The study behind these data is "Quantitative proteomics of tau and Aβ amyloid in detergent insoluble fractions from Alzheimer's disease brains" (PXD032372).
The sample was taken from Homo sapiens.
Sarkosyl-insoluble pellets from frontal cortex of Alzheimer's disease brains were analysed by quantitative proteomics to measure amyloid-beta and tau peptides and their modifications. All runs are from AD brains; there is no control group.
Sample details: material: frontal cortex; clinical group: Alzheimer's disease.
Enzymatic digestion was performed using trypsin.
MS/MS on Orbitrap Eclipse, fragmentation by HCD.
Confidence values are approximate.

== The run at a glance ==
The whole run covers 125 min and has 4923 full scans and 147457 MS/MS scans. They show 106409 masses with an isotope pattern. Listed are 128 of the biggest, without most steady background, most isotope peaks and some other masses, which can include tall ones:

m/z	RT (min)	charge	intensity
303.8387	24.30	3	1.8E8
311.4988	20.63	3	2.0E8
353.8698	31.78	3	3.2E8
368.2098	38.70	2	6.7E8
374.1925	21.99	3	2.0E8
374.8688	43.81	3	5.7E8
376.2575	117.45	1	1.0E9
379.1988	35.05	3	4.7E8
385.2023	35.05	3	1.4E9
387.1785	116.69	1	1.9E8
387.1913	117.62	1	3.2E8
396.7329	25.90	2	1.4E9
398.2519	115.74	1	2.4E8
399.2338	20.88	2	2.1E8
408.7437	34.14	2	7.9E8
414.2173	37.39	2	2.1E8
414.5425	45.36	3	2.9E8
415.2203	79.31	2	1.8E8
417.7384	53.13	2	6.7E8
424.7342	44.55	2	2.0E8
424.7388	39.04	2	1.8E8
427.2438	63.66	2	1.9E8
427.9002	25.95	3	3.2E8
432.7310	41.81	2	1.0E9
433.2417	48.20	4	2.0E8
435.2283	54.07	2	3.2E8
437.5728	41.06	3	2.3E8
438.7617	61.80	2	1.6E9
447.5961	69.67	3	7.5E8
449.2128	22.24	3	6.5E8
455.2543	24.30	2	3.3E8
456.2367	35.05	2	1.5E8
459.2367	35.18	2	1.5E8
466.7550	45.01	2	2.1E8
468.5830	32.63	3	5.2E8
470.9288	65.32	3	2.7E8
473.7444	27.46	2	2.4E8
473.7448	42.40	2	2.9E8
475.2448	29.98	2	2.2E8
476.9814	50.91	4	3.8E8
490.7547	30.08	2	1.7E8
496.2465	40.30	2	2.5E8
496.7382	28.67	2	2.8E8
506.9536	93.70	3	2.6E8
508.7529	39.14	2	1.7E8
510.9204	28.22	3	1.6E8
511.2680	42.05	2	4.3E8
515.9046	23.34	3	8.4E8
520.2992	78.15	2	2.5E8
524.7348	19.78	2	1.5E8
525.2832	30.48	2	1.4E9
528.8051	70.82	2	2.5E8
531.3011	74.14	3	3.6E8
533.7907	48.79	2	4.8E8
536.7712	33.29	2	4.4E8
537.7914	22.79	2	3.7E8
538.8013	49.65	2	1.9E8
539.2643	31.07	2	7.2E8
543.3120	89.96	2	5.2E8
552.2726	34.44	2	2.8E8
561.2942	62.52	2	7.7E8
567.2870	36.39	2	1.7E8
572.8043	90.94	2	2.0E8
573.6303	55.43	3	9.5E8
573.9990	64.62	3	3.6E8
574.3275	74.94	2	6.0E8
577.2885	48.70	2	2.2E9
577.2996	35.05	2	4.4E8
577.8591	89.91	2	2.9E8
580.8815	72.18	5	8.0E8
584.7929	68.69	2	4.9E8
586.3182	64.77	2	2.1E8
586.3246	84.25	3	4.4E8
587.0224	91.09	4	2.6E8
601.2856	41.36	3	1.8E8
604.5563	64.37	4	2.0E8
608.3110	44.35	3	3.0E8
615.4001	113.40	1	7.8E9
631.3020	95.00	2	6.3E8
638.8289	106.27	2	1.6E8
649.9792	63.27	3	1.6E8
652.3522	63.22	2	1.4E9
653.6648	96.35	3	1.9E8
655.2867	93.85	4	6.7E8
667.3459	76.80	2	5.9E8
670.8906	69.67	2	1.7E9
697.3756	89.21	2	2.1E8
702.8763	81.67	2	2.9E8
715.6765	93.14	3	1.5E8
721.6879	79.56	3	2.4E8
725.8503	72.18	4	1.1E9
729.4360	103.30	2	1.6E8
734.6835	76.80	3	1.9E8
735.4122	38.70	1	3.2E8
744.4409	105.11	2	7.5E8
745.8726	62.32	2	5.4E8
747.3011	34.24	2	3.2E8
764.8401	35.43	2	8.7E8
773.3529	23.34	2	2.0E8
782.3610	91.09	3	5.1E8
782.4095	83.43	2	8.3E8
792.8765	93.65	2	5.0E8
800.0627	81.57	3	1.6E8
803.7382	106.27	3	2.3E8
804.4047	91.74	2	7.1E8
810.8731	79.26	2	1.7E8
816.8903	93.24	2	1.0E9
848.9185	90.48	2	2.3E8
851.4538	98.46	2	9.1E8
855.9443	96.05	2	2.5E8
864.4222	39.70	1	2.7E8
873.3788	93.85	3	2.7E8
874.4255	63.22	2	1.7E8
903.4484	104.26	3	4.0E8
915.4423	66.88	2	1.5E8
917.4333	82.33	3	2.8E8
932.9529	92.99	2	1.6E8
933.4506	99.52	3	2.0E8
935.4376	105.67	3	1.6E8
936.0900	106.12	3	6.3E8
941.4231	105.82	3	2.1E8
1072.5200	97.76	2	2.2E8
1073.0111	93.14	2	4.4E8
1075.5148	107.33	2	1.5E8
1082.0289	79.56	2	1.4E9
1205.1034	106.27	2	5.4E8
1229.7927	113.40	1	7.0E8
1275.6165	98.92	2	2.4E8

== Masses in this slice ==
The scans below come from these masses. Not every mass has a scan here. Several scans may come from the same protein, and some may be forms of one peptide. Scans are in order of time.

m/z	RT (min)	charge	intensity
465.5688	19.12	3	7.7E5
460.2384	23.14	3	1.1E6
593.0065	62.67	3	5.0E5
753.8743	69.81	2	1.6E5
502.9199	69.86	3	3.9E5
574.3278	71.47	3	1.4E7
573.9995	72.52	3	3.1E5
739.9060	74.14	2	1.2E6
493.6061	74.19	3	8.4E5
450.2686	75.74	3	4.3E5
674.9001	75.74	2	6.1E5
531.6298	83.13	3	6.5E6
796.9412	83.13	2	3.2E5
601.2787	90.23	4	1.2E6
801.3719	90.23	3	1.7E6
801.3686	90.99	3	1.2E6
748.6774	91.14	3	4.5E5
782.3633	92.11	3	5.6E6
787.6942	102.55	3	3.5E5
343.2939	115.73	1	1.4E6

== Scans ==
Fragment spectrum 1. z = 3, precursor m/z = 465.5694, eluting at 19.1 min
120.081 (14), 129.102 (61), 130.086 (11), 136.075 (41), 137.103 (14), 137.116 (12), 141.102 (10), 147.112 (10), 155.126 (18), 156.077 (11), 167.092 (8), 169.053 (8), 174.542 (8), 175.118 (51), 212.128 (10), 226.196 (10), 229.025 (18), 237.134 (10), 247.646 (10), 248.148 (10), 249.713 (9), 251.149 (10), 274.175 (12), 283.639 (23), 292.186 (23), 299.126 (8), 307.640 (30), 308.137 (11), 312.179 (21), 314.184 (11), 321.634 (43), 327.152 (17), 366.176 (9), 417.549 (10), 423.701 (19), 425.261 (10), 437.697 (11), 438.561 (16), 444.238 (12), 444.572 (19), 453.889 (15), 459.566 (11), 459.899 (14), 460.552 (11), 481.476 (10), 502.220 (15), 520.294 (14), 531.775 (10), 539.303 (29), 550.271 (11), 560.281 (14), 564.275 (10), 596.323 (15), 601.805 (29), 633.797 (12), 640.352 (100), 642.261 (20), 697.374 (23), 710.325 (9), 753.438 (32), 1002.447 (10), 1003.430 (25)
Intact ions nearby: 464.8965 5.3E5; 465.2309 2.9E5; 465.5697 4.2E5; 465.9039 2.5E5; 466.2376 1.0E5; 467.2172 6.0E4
Peptide call: KM[Oxidation]GDH[Carbamidomethyl]LTNLHR, low; KM[Oxidation]GD[Carbamidomethyl]HLTNLHR, very low
The fragments leave the site open.
Protein: Ferritin light chain (FTL, P02792), if the peptide is right
Ions assigned (best match):
mz,ion
640.35,y5
175.12,y1
321.63,b5²⁺
753.44,y6
539.30,y4
601.81,y10-CH4SO²⁺
312.18,y2
642.26,b5
444.57,p-CH4SO³⁺ iso1
560.28,y9²⁺
459.90,p-NH3³⁺
444.24,p-CH4SO³⁺
633.80,y10²⁺
459.57,p-H2O³⁺
531.78,y8²⁺
425.26,y3

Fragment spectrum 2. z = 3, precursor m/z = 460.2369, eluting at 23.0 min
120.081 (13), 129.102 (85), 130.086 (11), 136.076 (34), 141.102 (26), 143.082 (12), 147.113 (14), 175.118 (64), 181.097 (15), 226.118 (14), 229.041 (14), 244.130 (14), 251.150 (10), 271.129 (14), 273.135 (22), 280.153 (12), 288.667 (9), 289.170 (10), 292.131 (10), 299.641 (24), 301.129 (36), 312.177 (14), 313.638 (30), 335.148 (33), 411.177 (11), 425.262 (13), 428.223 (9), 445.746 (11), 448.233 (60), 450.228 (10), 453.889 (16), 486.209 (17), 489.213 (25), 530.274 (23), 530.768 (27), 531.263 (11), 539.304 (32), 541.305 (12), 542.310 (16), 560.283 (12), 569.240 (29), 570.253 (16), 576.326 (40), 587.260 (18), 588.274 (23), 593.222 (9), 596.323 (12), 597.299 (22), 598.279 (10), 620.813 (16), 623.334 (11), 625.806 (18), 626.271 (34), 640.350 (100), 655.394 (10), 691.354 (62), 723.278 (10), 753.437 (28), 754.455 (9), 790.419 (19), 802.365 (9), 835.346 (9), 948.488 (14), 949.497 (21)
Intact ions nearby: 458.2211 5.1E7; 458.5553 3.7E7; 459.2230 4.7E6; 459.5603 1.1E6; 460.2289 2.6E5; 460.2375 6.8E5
Peptide call: KMGD[Carbamidomethyl]HLTNLHR, medium
Protein: Ferritin light chain (FTL, P02792), if the peptide is right
Ions assigned:
mz,ion
640.35,y5
175.12,y1
626.27,b5
539.30,y4
313.64,b5²⁺
753.44,y6
489.21,b4
625.81,y10²⁺
312.18,y2
425.26,y3
560.28,y9²⁺
445.75,y7²⁺
623.33,y5-NH3
598.28,a5
289.17,a3

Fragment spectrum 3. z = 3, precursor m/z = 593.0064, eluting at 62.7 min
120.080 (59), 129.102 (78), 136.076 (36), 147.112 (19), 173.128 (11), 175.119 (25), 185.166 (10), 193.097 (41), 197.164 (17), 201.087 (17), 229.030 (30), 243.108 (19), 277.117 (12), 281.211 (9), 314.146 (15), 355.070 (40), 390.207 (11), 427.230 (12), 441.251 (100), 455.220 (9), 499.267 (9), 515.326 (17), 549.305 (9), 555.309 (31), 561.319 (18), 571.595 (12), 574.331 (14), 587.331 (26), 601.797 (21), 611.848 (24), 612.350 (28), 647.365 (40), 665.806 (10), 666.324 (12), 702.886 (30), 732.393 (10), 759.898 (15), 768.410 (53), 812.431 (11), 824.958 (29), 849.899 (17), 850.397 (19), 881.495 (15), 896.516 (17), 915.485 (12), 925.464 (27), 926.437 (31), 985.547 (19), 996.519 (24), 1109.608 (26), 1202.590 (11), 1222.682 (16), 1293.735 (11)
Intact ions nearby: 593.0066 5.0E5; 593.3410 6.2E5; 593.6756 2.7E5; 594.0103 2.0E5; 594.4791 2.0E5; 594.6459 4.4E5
Peptide call: KLNQALLDLH[Carbamidomethyl]ALGSAR, medium
Protein: Ferritin light chain (FTL, P02792), if the peptide is right
Ions assigned:
mz,ion
441.25,y8²⁺
768.41,y7
647.37,y12²⁺
555.31,y10²⁺
702.89,y13-NH3²⁺
824.96,y15²⁺
612.35,y11²⁺ iso1
587.33,p-NH3³⁺
1109.61,y10
175.12,y1
611.85,y11²⁺
996.52,y9
243.11,int NQ
896.52,b8
1222.68,y11
881.50,y8
314.15,int NQA
759.90,y14-NH3²⁺
574.33,y6
427.23,int LNQA
1293.74,y12
390.21,y4

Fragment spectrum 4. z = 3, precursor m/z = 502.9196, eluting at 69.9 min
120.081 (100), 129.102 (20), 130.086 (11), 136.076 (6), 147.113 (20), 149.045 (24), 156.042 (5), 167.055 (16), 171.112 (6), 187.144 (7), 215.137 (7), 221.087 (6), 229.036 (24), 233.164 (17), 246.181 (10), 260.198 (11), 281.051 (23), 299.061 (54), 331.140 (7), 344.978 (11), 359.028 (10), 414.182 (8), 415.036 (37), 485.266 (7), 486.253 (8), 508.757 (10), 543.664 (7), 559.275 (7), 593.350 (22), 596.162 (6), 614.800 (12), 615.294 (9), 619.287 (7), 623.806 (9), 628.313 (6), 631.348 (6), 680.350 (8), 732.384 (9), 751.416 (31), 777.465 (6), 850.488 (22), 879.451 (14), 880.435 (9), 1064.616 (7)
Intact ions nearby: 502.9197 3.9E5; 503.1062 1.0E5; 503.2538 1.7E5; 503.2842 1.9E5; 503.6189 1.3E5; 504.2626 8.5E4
Peptide call: FLETHFLDEEVK, high
Protein: Ferritin light chain (FTL, P02792)
Ions assigned:
mz,ion
120.08,imm(F)
129.10,y1-H2O
147.11,y1
233.16,a2
879.45,y7
614.80,y10-H2O²⁺
130.09,y1-NH3
246.18,y2
508.76,y8²⁺
623.81,y10²⁺
732.38,y6
615.29,y10-NH3²⁺
486.25,y4-H2O
680.35,y11²⁺
559.28,y9²⁺
619.29,y5
628.31,b5

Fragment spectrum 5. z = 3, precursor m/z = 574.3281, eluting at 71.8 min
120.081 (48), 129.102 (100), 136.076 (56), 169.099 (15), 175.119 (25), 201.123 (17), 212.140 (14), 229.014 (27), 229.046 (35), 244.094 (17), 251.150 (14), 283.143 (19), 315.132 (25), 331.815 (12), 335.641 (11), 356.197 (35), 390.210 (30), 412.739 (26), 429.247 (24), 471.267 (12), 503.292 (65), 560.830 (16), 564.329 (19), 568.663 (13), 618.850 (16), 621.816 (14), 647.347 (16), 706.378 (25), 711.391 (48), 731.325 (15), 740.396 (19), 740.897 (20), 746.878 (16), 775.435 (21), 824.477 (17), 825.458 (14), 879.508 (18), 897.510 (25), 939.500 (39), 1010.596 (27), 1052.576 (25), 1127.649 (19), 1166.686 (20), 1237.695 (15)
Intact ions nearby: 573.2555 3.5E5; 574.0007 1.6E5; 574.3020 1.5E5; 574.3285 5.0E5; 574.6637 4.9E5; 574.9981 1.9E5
Peptide call: KLN[Deamidated]QALLDLHALGSAR, medium; KLNQ[Deamidated]ALLDLHALGSAR, very low
The fragments leave the site open.
Protein: Ferritin light chain (FTL, P02792)
Ions assigned (best match):
mz,ion
503.29,y5
711.39,y7
939.50,y9
356.20,y7²⁺
390.21,y4
1010.60,b9
412.74,y8²⁺
1052.58,y10
897.51,b8
315.13,int N[Deamidated]QA
175.12,y1
740.90,y14²⁺ iso1
740.40,y14²⁺
879.51,b8-H2O
824.48,y8
618.85,y12²⁺
568.66,p-NH3³⁺

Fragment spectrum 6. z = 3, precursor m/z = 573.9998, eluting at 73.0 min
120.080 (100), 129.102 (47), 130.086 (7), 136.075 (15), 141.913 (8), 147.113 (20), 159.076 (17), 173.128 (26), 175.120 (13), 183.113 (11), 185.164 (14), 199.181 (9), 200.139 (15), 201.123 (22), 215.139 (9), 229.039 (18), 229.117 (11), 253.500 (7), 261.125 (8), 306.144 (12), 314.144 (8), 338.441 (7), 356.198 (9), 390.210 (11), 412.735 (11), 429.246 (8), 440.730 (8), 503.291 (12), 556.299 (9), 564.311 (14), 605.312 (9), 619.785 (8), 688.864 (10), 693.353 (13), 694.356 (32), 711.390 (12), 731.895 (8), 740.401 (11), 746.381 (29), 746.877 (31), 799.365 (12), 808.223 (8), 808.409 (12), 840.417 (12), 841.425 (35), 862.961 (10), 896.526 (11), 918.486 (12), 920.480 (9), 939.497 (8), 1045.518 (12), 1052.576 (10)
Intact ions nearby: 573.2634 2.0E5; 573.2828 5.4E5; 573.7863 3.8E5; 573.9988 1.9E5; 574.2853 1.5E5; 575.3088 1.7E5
Peptide call: KLNQALLDLHALGSAR, fairly high
Protein: Ferritin light chain (FTL, P02792)
Ions assigned:
mz,ion
694.36,y7-NH3
175.12,y1
503.29,y5
711.39,y7
896.53,b8
412.74,y8²⁺
390.21,y4
1052.58,y10
356.20,y7²⁺
939.50,y9

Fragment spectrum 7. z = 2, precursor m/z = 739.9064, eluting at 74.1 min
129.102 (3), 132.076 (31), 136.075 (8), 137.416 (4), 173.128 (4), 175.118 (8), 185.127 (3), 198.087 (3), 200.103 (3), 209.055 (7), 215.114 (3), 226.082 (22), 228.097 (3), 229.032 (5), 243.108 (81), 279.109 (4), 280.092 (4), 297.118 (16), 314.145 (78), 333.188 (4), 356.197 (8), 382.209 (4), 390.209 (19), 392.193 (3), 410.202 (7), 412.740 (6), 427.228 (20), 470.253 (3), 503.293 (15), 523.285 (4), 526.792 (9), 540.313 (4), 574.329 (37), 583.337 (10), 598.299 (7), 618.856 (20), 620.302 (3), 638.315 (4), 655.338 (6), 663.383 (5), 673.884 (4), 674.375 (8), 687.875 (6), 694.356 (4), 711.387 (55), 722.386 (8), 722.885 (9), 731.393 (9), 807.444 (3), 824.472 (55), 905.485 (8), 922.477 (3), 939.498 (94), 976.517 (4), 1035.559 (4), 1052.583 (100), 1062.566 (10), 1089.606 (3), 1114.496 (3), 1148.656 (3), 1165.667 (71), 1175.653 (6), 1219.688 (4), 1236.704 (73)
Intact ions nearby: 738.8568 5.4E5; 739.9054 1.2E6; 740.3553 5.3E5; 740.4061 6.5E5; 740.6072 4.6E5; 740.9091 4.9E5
Compared with scan 6, this peptide measures about 241.18 Da lighter. Recurring here: scan 6's y1, y4, y5, y7, y7²⁺, y8²⁺, y9 and y10. Moved by the same mass: scan 6's b8 to 655.34 (b6 here).
Peptide call: NQALLDLHALGSAR, high
Protein: Ferritin light chain (FTL, P02792)
Ions assigned:
mz,ion
1052.58,y10
939.50,y9
243.11,b2
314.15,b3
1236.70,y12
1165.67,y11
824.47,y8
711.39,y7
574.33,y6
226.08,b2-NH3
427.23,b4
618.86,y12²⁺
390.21,y4
297.12,b3-NH3
503.29,y5
583.34,y11²⁺
526.79,y10²⁺
731.39,p-NH3²⁺
674.38,y13-NH3²⁺
175.12,y1
356.20,y7²⁺
905.49,b8
410.20,b4-NH3
655.34,b6
412.74,y8²⁺
976.52,b9
540.31,b5
638.32,b6-NH3
694.36,y7-NH3
523.29,b5-NH3
1219.69,y12-NH3
333.19,y3
1035.56,y10-NH3
673.88,y13-H2O²⁺
1089.61,b10
922.48,y9-NH3
470.25,y9²⁺
200.10,int QA
215.11,a2
185.13,int AL
807.44,y8-NH3

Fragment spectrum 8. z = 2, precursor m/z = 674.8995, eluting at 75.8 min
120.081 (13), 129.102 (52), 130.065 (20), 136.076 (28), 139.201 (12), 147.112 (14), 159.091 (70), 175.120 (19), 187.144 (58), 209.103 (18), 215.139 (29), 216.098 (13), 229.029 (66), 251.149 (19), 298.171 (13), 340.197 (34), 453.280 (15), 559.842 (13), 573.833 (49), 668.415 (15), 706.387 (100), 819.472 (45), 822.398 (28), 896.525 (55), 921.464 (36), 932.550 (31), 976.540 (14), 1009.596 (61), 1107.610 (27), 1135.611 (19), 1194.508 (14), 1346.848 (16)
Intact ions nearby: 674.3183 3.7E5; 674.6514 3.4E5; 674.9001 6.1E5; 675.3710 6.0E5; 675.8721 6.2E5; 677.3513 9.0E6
Peptide call: KLNQALLDLHAL, fairly high
Protein: Ferritin light chain (FTL, P02792)
Ions assigned:
mz,ion
1009.60,b9
896.53,b8
573.83,b10²⁺
340.20,y3
1107.61,y10
453.28,y4
668.42,b6
976.54,y9-NH3

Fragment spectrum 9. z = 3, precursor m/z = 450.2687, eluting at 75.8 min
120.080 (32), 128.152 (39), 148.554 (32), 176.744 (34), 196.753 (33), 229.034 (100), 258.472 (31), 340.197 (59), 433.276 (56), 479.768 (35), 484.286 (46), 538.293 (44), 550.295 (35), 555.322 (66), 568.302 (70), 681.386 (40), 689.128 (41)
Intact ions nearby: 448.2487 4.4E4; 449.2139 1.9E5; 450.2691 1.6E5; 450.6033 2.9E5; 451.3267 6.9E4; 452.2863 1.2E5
Compared with scan 6, this peptide measures about 371.19 Da lighter. Moved by the same mass: scan 6's y7 to 340.20 (y3 here), y9 to 568.30 (y5 here), y10 to 681.39 (y6 here).
Peptide call: KLNQALLDLHAL, fairly high
Protein: Ferritin light chain (FTL, P02792)
Ions assigned:
mz,ion
568.30,y5
555.32,b5
340.20,y3
484.29,b4
538.29,b5-NH3
681.39,y6
550.30,y5-H2O

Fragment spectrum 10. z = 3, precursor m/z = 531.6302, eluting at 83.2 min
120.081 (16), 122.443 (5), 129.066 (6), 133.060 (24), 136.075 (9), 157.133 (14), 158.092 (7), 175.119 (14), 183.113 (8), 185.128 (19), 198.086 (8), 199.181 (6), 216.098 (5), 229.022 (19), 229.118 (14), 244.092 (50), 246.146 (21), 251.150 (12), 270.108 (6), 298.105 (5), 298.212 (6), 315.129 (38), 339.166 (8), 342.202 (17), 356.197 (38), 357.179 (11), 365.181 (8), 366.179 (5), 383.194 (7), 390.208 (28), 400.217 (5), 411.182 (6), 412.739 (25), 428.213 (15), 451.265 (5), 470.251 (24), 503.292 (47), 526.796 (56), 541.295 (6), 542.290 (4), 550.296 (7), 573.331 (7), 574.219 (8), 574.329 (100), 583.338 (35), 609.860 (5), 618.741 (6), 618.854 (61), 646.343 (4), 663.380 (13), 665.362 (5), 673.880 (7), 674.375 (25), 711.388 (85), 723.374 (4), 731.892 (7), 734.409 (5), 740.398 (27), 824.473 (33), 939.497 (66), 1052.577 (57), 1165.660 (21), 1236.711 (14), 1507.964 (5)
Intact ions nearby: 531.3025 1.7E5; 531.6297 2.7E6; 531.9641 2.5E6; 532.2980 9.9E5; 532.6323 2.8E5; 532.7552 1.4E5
Against scan 7, the neutral mass is about 114.07 Da heavier. Shared peaks include scan 7's y9, y9²⁺, y10, y10²⁺, y11, y11²⁺, y12 and y12²⁺. Shifted by that mass: that scan's b2 to 357.18 (b3 here), b3 to 428.21 (b4 here), b4 to 541.30 (b5 here).
Peptide call: LN[Deamidated]QALLDLHALGSAR, high
Protein: Ferritin light chain (FTL, P02792)
Ions assigned:
mz,ion
574.33,y6
711.39,y7
939.50,y9
618.85,y12²⁺
1052.58,y10
526.80,y10²⁺
244.09,int N[Deamidated]Q
503.29,y5
315.13,int N[Deamidated]QA
356.20,y7²⁺
583.34,y11²⁺
824.47,y8
390.21,y4
740.40,y14²⁺
412.74,y8²⁺
470.25,y9²⁺
1165.66,y11
185.13,int AL
342.20,int LLD
428.21,b4
229.12,b2
157.13,int AL-CO
175.12,y1
1236.71,y12
251.15,int LH
357.18,b3
198.09,int GSA-H2O
339.17,b3-H2O
158.09,y1-NH3
673.88,y13-H2O²⁺
731.89,y14-NH3²⁺
298.21,int ALL
411.18,b4-NH3
541.30,b5
400.22,a4
216.10,int GSA
665.36,b13-H2O²⁺
366.18,int DLH

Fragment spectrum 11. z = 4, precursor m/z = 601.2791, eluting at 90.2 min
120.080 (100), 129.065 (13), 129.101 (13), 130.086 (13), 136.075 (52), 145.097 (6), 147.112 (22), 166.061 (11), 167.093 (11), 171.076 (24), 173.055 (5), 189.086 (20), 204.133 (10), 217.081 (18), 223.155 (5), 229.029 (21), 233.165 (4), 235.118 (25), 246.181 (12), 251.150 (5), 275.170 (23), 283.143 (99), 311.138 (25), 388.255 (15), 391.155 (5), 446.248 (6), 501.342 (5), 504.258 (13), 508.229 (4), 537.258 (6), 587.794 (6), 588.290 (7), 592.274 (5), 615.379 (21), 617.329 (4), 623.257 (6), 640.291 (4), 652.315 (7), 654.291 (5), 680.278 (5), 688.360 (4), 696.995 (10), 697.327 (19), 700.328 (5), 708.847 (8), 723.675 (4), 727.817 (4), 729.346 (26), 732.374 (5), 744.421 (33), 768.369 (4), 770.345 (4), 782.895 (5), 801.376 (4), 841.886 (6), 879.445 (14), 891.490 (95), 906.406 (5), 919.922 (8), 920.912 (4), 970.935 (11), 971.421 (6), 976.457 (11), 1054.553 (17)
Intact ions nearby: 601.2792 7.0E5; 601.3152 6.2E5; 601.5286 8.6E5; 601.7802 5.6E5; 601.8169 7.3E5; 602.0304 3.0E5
Against scan 4, this peptide measures about 895.35 Da heavier. The peaks in common include scan 4's y1, y2, y6 and y7.
Peptide call: TDPHLC[Carbamidomethyl]DFLETH[Carbamidomethyl]FLDEEVK, fairly high
Protein: Ferritin light chain (FTL, P02792)
Ions assigned:
mz,ion
120.08,imm(F)
729.35,y17³⁺
147.11,y1
189.09,a2
697.33,y16³⁺ iso1
217.08,b2
879.45,y7
504.26,y4
129.10,y1-H2O
130.09,y1-NH3
246.18,y2
976.46,y15²⁺
697.00,y16³⁺
708.85,y11²⁺
919.92,y14²⁺
652.32,y10²⁺
623.26,int PHLC[Carbamidomethyl]D
587.79,y9²⁺
537.26,y8²⁺
700.33,y11-NH3²⁺
732.37,y6
508.23,int PHLC[Carbamidomethyl]

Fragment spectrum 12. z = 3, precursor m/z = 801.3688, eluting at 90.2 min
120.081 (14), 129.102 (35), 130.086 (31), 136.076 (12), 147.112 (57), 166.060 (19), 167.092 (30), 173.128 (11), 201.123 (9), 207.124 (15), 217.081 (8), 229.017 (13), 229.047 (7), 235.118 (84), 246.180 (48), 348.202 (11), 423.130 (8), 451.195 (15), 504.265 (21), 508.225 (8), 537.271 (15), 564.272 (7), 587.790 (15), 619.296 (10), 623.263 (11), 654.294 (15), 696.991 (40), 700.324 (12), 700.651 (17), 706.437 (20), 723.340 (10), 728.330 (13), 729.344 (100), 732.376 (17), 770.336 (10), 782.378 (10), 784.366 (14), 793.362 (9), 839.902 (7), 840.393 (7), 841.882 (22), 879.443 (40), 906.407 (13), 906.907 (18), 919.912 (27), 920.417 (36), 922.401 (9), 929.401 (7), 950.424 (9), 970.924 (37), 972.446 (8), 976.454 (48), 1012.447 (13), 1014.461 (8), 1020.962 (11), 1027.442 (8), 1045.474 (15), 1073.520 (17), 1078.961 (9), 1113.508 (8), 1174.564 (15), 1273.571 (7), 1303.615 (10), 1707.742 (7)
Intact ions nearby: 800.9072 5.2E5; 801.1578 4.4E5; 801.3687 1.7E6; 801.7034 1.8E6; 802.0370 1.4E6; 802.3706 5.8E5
The same neutral mass as scan 11, in a different charge state and at about the same time. Shared peaks include scan 11's y6, y7, y8²⁺, y9²⁺, y14²⁺, y15²⁺, y16³⁺ and y17³⁺.
Peptide call: TDPHLC[Carbamidomethyl]DFLETH[Carbamidomethyl]FLDEEVK, fairly high
Protein: Ferritin light chain (FTL, P02792)
Ions assigned:
mz,ion
729.34,y17³⁺
147.11,y1
246.18,y2
976.45,y15²⁺
696.99,y16³⁺
879.44,y7
920.42,y14²⁺ iso1
129.10,y1-H2O
130.09,y1-NH3
919.91,y14²⁺
504.27,y4
732.38,y6
1073.52,y8
587.79,y9²⁺
537.27,y8²⁺
1174.56,y9
451.20,b4
120.08,imm(F)
348.20,int PHL
623.26,int PHLC[Carbamidomethyl]D
619.30,y5
782.38,y12²⁺
1303.62,y10
1078.96,b17²⁺
423.13,int C[Carbamidomethyl]DF
217.08,b2
839.90,y13²⁺
564.27,b5

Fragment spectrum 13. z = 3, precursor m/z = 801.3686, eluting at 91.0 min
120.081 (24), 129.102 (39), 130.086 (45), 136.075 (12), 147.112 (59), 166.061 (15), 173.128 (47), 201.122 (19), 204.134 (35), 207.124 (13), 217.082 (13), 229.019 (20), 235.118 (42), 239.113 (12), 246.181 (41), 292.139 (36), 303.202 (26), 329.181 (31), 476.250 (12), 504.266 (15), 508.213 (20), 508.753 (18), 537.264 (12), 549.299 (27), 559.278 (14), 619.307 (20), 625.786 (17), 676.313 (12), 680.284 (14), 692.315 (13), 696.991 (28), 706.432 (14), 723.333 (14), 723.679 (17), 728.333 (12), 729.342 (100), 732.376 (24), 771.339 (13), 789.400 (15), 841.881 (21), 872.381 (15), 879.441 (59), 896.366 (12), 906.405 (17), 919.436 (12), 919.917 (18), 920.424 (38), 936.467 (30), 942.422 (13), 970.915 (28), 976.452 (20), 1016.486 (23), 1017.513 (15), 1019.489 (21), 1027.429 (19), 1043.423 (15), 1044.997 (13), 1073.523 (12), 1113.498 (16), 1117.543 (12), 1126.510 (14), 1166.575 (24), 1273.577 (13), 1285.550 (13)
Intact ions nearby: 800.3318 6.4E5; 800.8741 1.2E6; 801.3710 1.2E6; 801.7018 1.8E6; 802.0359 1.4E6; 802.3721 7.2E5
Peptide call: TDPHLC[Carbamidomethyl]D[Carbamidomethyl]FLETHFLDEEVK, low; TDPH[Carbamidomethyl]LC[Carbamidomethyl]DFLETHFLDEEVK, very low
The fragments leave the site open.
Protein: Ferritin light chain (FTL, P02792)
Ions assigned (best match):
mz,ion
729.34,y17³⁺
147.11,y1
879.44,y7
130.09,y1-NH3
246.18,y2
129.10,y1-H2O
920.42,y14²⁺ iso1
696.99,y16³⁺
732.38,y6
120.08,imm(F)
976.45,y15²⁺
919.92,y14²⁺
508.75,y8²⁺
504.27,y4
1043.42,b8
680.28,int PHLC[Carbamidomethyl]D[Carbamidomethyl]
559.28,y9²⁺
217.08,b2
1045.00,y16²⁺
1285.55,b10
1117.54,y9
896.37,b7

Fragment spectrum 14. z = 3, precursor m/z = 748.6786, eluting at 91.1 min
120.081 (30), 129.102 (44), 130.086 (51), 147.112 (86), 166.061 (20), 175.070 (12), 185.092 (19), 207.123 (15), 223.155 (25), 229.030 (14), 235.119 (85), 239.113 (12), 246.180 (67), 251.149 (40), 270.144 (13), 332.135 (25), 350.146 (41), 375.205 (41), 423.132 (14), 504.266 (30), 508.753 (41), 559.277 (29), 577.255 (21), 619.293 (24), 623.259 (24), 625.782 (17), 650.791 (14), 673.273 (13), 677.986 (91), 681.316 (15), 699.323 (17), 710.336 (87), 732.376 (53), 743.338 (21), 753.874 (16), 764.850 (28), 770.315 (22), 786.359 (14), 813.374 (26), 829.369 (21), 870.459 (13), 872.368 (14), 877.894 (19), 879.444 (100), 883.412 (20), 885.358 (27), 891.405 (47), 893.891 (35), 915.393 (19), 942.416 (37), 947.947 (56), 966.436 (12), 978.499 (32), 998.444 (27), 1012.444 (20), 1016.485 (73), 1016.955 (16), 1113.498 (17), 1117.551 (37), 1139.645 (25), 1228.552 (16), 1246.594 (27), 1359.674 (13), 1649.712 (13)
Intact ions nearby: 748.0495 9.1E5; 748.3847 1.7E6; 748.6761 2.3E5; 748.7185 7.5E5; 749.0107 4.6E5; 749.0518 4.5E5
Relative to scan 12, this peptide measures about 158.07 Da lighter. Shared peaks include scan 12's y1, y2, y4, y5, y6 and y7. Moved by the same mass, divided by the ion's charge: scan 12's y9²⁺ to 508.75 (y8²⁺ here).
Peptide call: DPHLC[Carbamidomethyl]DFLETHFLDEEVK, high
Protein: Ferritin light chain (FTL, P02792)
Ions assigned:
mz,ion
879.44,y7
677.99,y16³⁺
710.34,y17³⁺
147.11,y1
235.12,int PH
246.18,y2
947.95,y15²⁺
732.38,y6
130.09,y1-NH3
891.41,y14²⁺
129.10,y1-H2O
350.15,b3
508.75,y8²⁺
251.15,int HL
1117.55,y9
120.08,imm(F)
504.27,y4
559.28,y9²⁺
1246.59,y10
998.44,b8
885.36,b7
813.37,b13²⁺
223.16,int HL-CO
332.14,b3-H2O
623.26,b5
619.29,y5
185.09,a2
753.87,y12²⁺
207.12,int PH-CO
423.13,int C[Carbamidomethyl]DF
1359.67,y11
239.11,int TH

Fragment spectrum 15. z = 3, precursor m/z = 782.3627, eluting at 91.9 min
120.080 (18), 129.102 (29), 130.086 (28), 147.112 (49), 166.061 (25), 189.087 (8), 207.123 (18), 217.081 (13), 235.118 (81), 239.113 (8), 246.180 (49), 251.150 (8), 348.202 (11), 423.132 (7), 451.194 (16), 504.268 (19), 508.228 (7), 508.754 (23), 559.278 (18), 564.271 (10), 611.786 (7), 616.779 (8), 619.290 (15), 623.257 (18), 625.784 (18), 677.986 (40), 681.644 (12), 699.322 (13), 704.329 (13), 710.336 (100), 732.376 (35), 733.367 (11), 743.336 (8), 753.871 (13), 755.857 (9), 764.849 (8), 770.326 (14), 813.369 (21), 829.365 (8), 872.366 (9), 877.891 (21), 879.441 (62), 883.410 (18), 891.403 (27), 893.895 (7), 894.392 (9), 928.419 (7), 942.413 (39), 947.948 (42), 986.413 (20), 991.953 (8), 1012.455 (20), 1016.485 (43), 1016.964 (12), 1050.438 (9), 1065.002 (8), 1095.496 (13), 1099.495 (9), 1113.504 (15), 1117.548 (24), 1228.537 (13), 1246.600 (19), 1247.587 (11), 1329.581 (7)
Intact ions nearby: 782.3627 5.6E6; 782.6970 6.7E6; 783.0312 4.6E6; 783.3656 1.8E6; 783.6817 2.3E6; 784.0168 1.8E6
Relative to scan 12, the neutral mass is about 57.02 Da lighter. Recurring here: scan 12's b4, b5, y1, y2, y4, y5, y6 and y7. Shifted by that mass, divided by the ion's charge: scan 12's b17²⁺ to 1050.44, y8 to 1016.49, y8²⁺ to 508.75, y9 to 1117.55, y9²⁺ to 559.28.
Peptide call: TDPHLC[Carbamidomethyl]DFLETHFLDEEVK, high
Protein: Ferritin light chain (FTL, P02792)
Ions assigned:
mz,ion
710.34,y17³⁺
235.12,int PH
879.44,y7
246.18,y2
147.11,y1
1016.49,y8
947.95,y15²⁺
677.99,y16³⁺
732.38,y6
129.10,y1-H2O
130.09,y1-NH3
891.40,y14²⁺
1117.55,y9
508.75,y8²⁺
986.41,b8
504.27,y4
1246.60,y10
559.28,y9²⁺
120.08,imm(F)
623.26,int PHLC[Carbamidomethyl]D
207.12,int PH-CO
451.19,b4
1113.50,y18-H2O²⁺
619.29,y5
770.33,int PHLC[Carbamidomethyl]DF
1228.54,b10
217.08,b2
753.87,y12²⁺
348.20,int PHL
564.27,b5
1099.50,b9
1050.44,b17²⁺
239.11,int TH
1065.00,y17²⁺
251.15,int HL
189.09,a2
1329.58,b11
423.13,int C[Carbamidomethyl]DF

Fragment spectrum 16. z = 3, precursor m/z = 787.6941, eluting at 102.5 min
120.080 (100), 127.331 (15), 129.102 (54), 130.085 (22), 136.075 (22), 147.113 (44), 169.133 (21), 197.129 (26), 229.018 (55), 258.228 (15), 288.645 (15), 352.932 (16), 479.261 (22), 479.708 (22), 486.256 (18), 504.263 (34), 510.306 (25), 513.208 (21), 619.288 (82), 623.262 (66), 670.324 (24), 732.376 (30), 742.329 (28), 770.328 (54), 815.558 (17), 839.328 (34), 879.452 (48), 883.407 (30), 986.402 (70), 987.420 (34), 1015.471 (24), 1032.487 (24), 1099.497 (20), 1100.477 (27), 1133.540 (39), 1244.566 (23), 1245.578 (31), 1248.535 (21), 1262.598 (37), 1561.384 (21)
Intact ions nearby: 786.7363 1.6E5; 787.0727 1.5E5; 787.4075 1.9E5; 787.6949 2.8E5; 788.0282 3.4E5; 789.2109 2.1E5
Compared with scan 15, this peptide measures about 15.99 Da heavier. Recurring here: that scan's b8, b9, y1, y4, y5, y6 and y7. Shifted by that mass: that scan's y8 to 1032.49, y9 to 1133.54, y10 to 1262.60.
Peptide call: TDPHLC[Carbamidomethyl]DFLETH[Oxidation]FLDEEVK, fairly high
Protein: Ferritin light chain (FTL, P02792)
Ions assigned:
mz,ion
120.08,imm(F)
619.29,y5
986.40,b8
623.26,int PHLC[Carbamidomethyl]D
129.10,y1-H2O
770.33,int PHLC[Carbamidomethyl]DF
879.45,y7
147.11,y1
1133.54,y9
1262.60,y10
839.33,b7
504.26,y4
1245.58,y10-NH3
732.38,y6
1015.47,y8-NH3
1032.49,y8
1244.57,y10-H2O
130.09,y1-NH3
1099.50,b9
486.26,y4-H2O

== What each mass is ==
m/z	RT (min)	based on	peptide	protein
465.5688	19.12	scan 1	KM[Oxidation]GDH[Carbamidomethyl]LTNLHR (uncertain)	FTL, if the peptide is right
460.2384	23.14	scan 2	KMGD[Carbamidomethyl]HLTNLHR (uncertain)	FTL, if the peptide is right
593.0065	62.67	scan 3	KLNQALLDLH[Carbamidomethyl]ALGSAR (uncertain)	FTL, if the peptide is right
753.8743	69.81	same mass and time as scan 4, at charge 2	FLETHFLDEEVK	FTL
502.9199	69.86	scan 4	FLETHFLDEEVK	FTL
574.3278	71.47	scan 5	KLN[Deamidated]QALLDLHALGSAR (site uncertain)	FTL
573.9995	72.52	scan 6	KLNQALLDLHALGSAR	FTL
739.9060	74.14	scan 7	NQALLDLHALGSAR	FTL
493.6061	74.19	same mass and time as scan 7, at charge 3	NQALLDLHALGSAR	FTL
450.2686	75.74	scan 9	KLNQALLDLHAL	FTL
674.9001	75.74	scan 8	KLNQALLDLHAL	FTL
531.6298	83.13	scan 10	LN[Deamidated]QALLDLHALGSAR	FTL
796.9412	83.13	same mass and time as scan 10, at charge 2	LN[Deamidated]QALLDLHALGSAR	FTL
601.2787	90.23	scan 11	TDPHLC[Carbamidomethyl]DFLETH[Carbamidomethyl]FLDEEVK	FTL
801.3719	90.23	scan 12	TDPHLC[Carbamidomethyl]DFLETH[Carbamidomethyl]FLDEEVK	FTL
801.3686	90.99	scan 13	TDPHLC[Carbamidomethyl]D[Carbamidomethyl]FLETHFLDEEVK (site uncertain)	FTL
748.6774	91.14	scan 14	DPHLC[Carbamidomethyl]DFLETHFLDEEVK	FTL
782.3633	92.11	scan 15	TDPHLC[Carbamidomethyl]DFLETHFLDEEVK	FTL
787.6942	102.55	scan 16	TDPHLC[Carbamidomethyl]DFLETH[Oxidation]FLDEEVK	FTL
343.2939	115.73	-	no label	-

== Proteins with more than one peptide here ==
- Scans 4, 5, 6, 7, 8, 9, 10, 11, 12, 13, 14, 15 and 16: 7 peptides of Ferritin light chain (FTL, P02792). These scans cover residues 106-140 of its 175 residues. Scans 1, 2 and 3 may belong here too.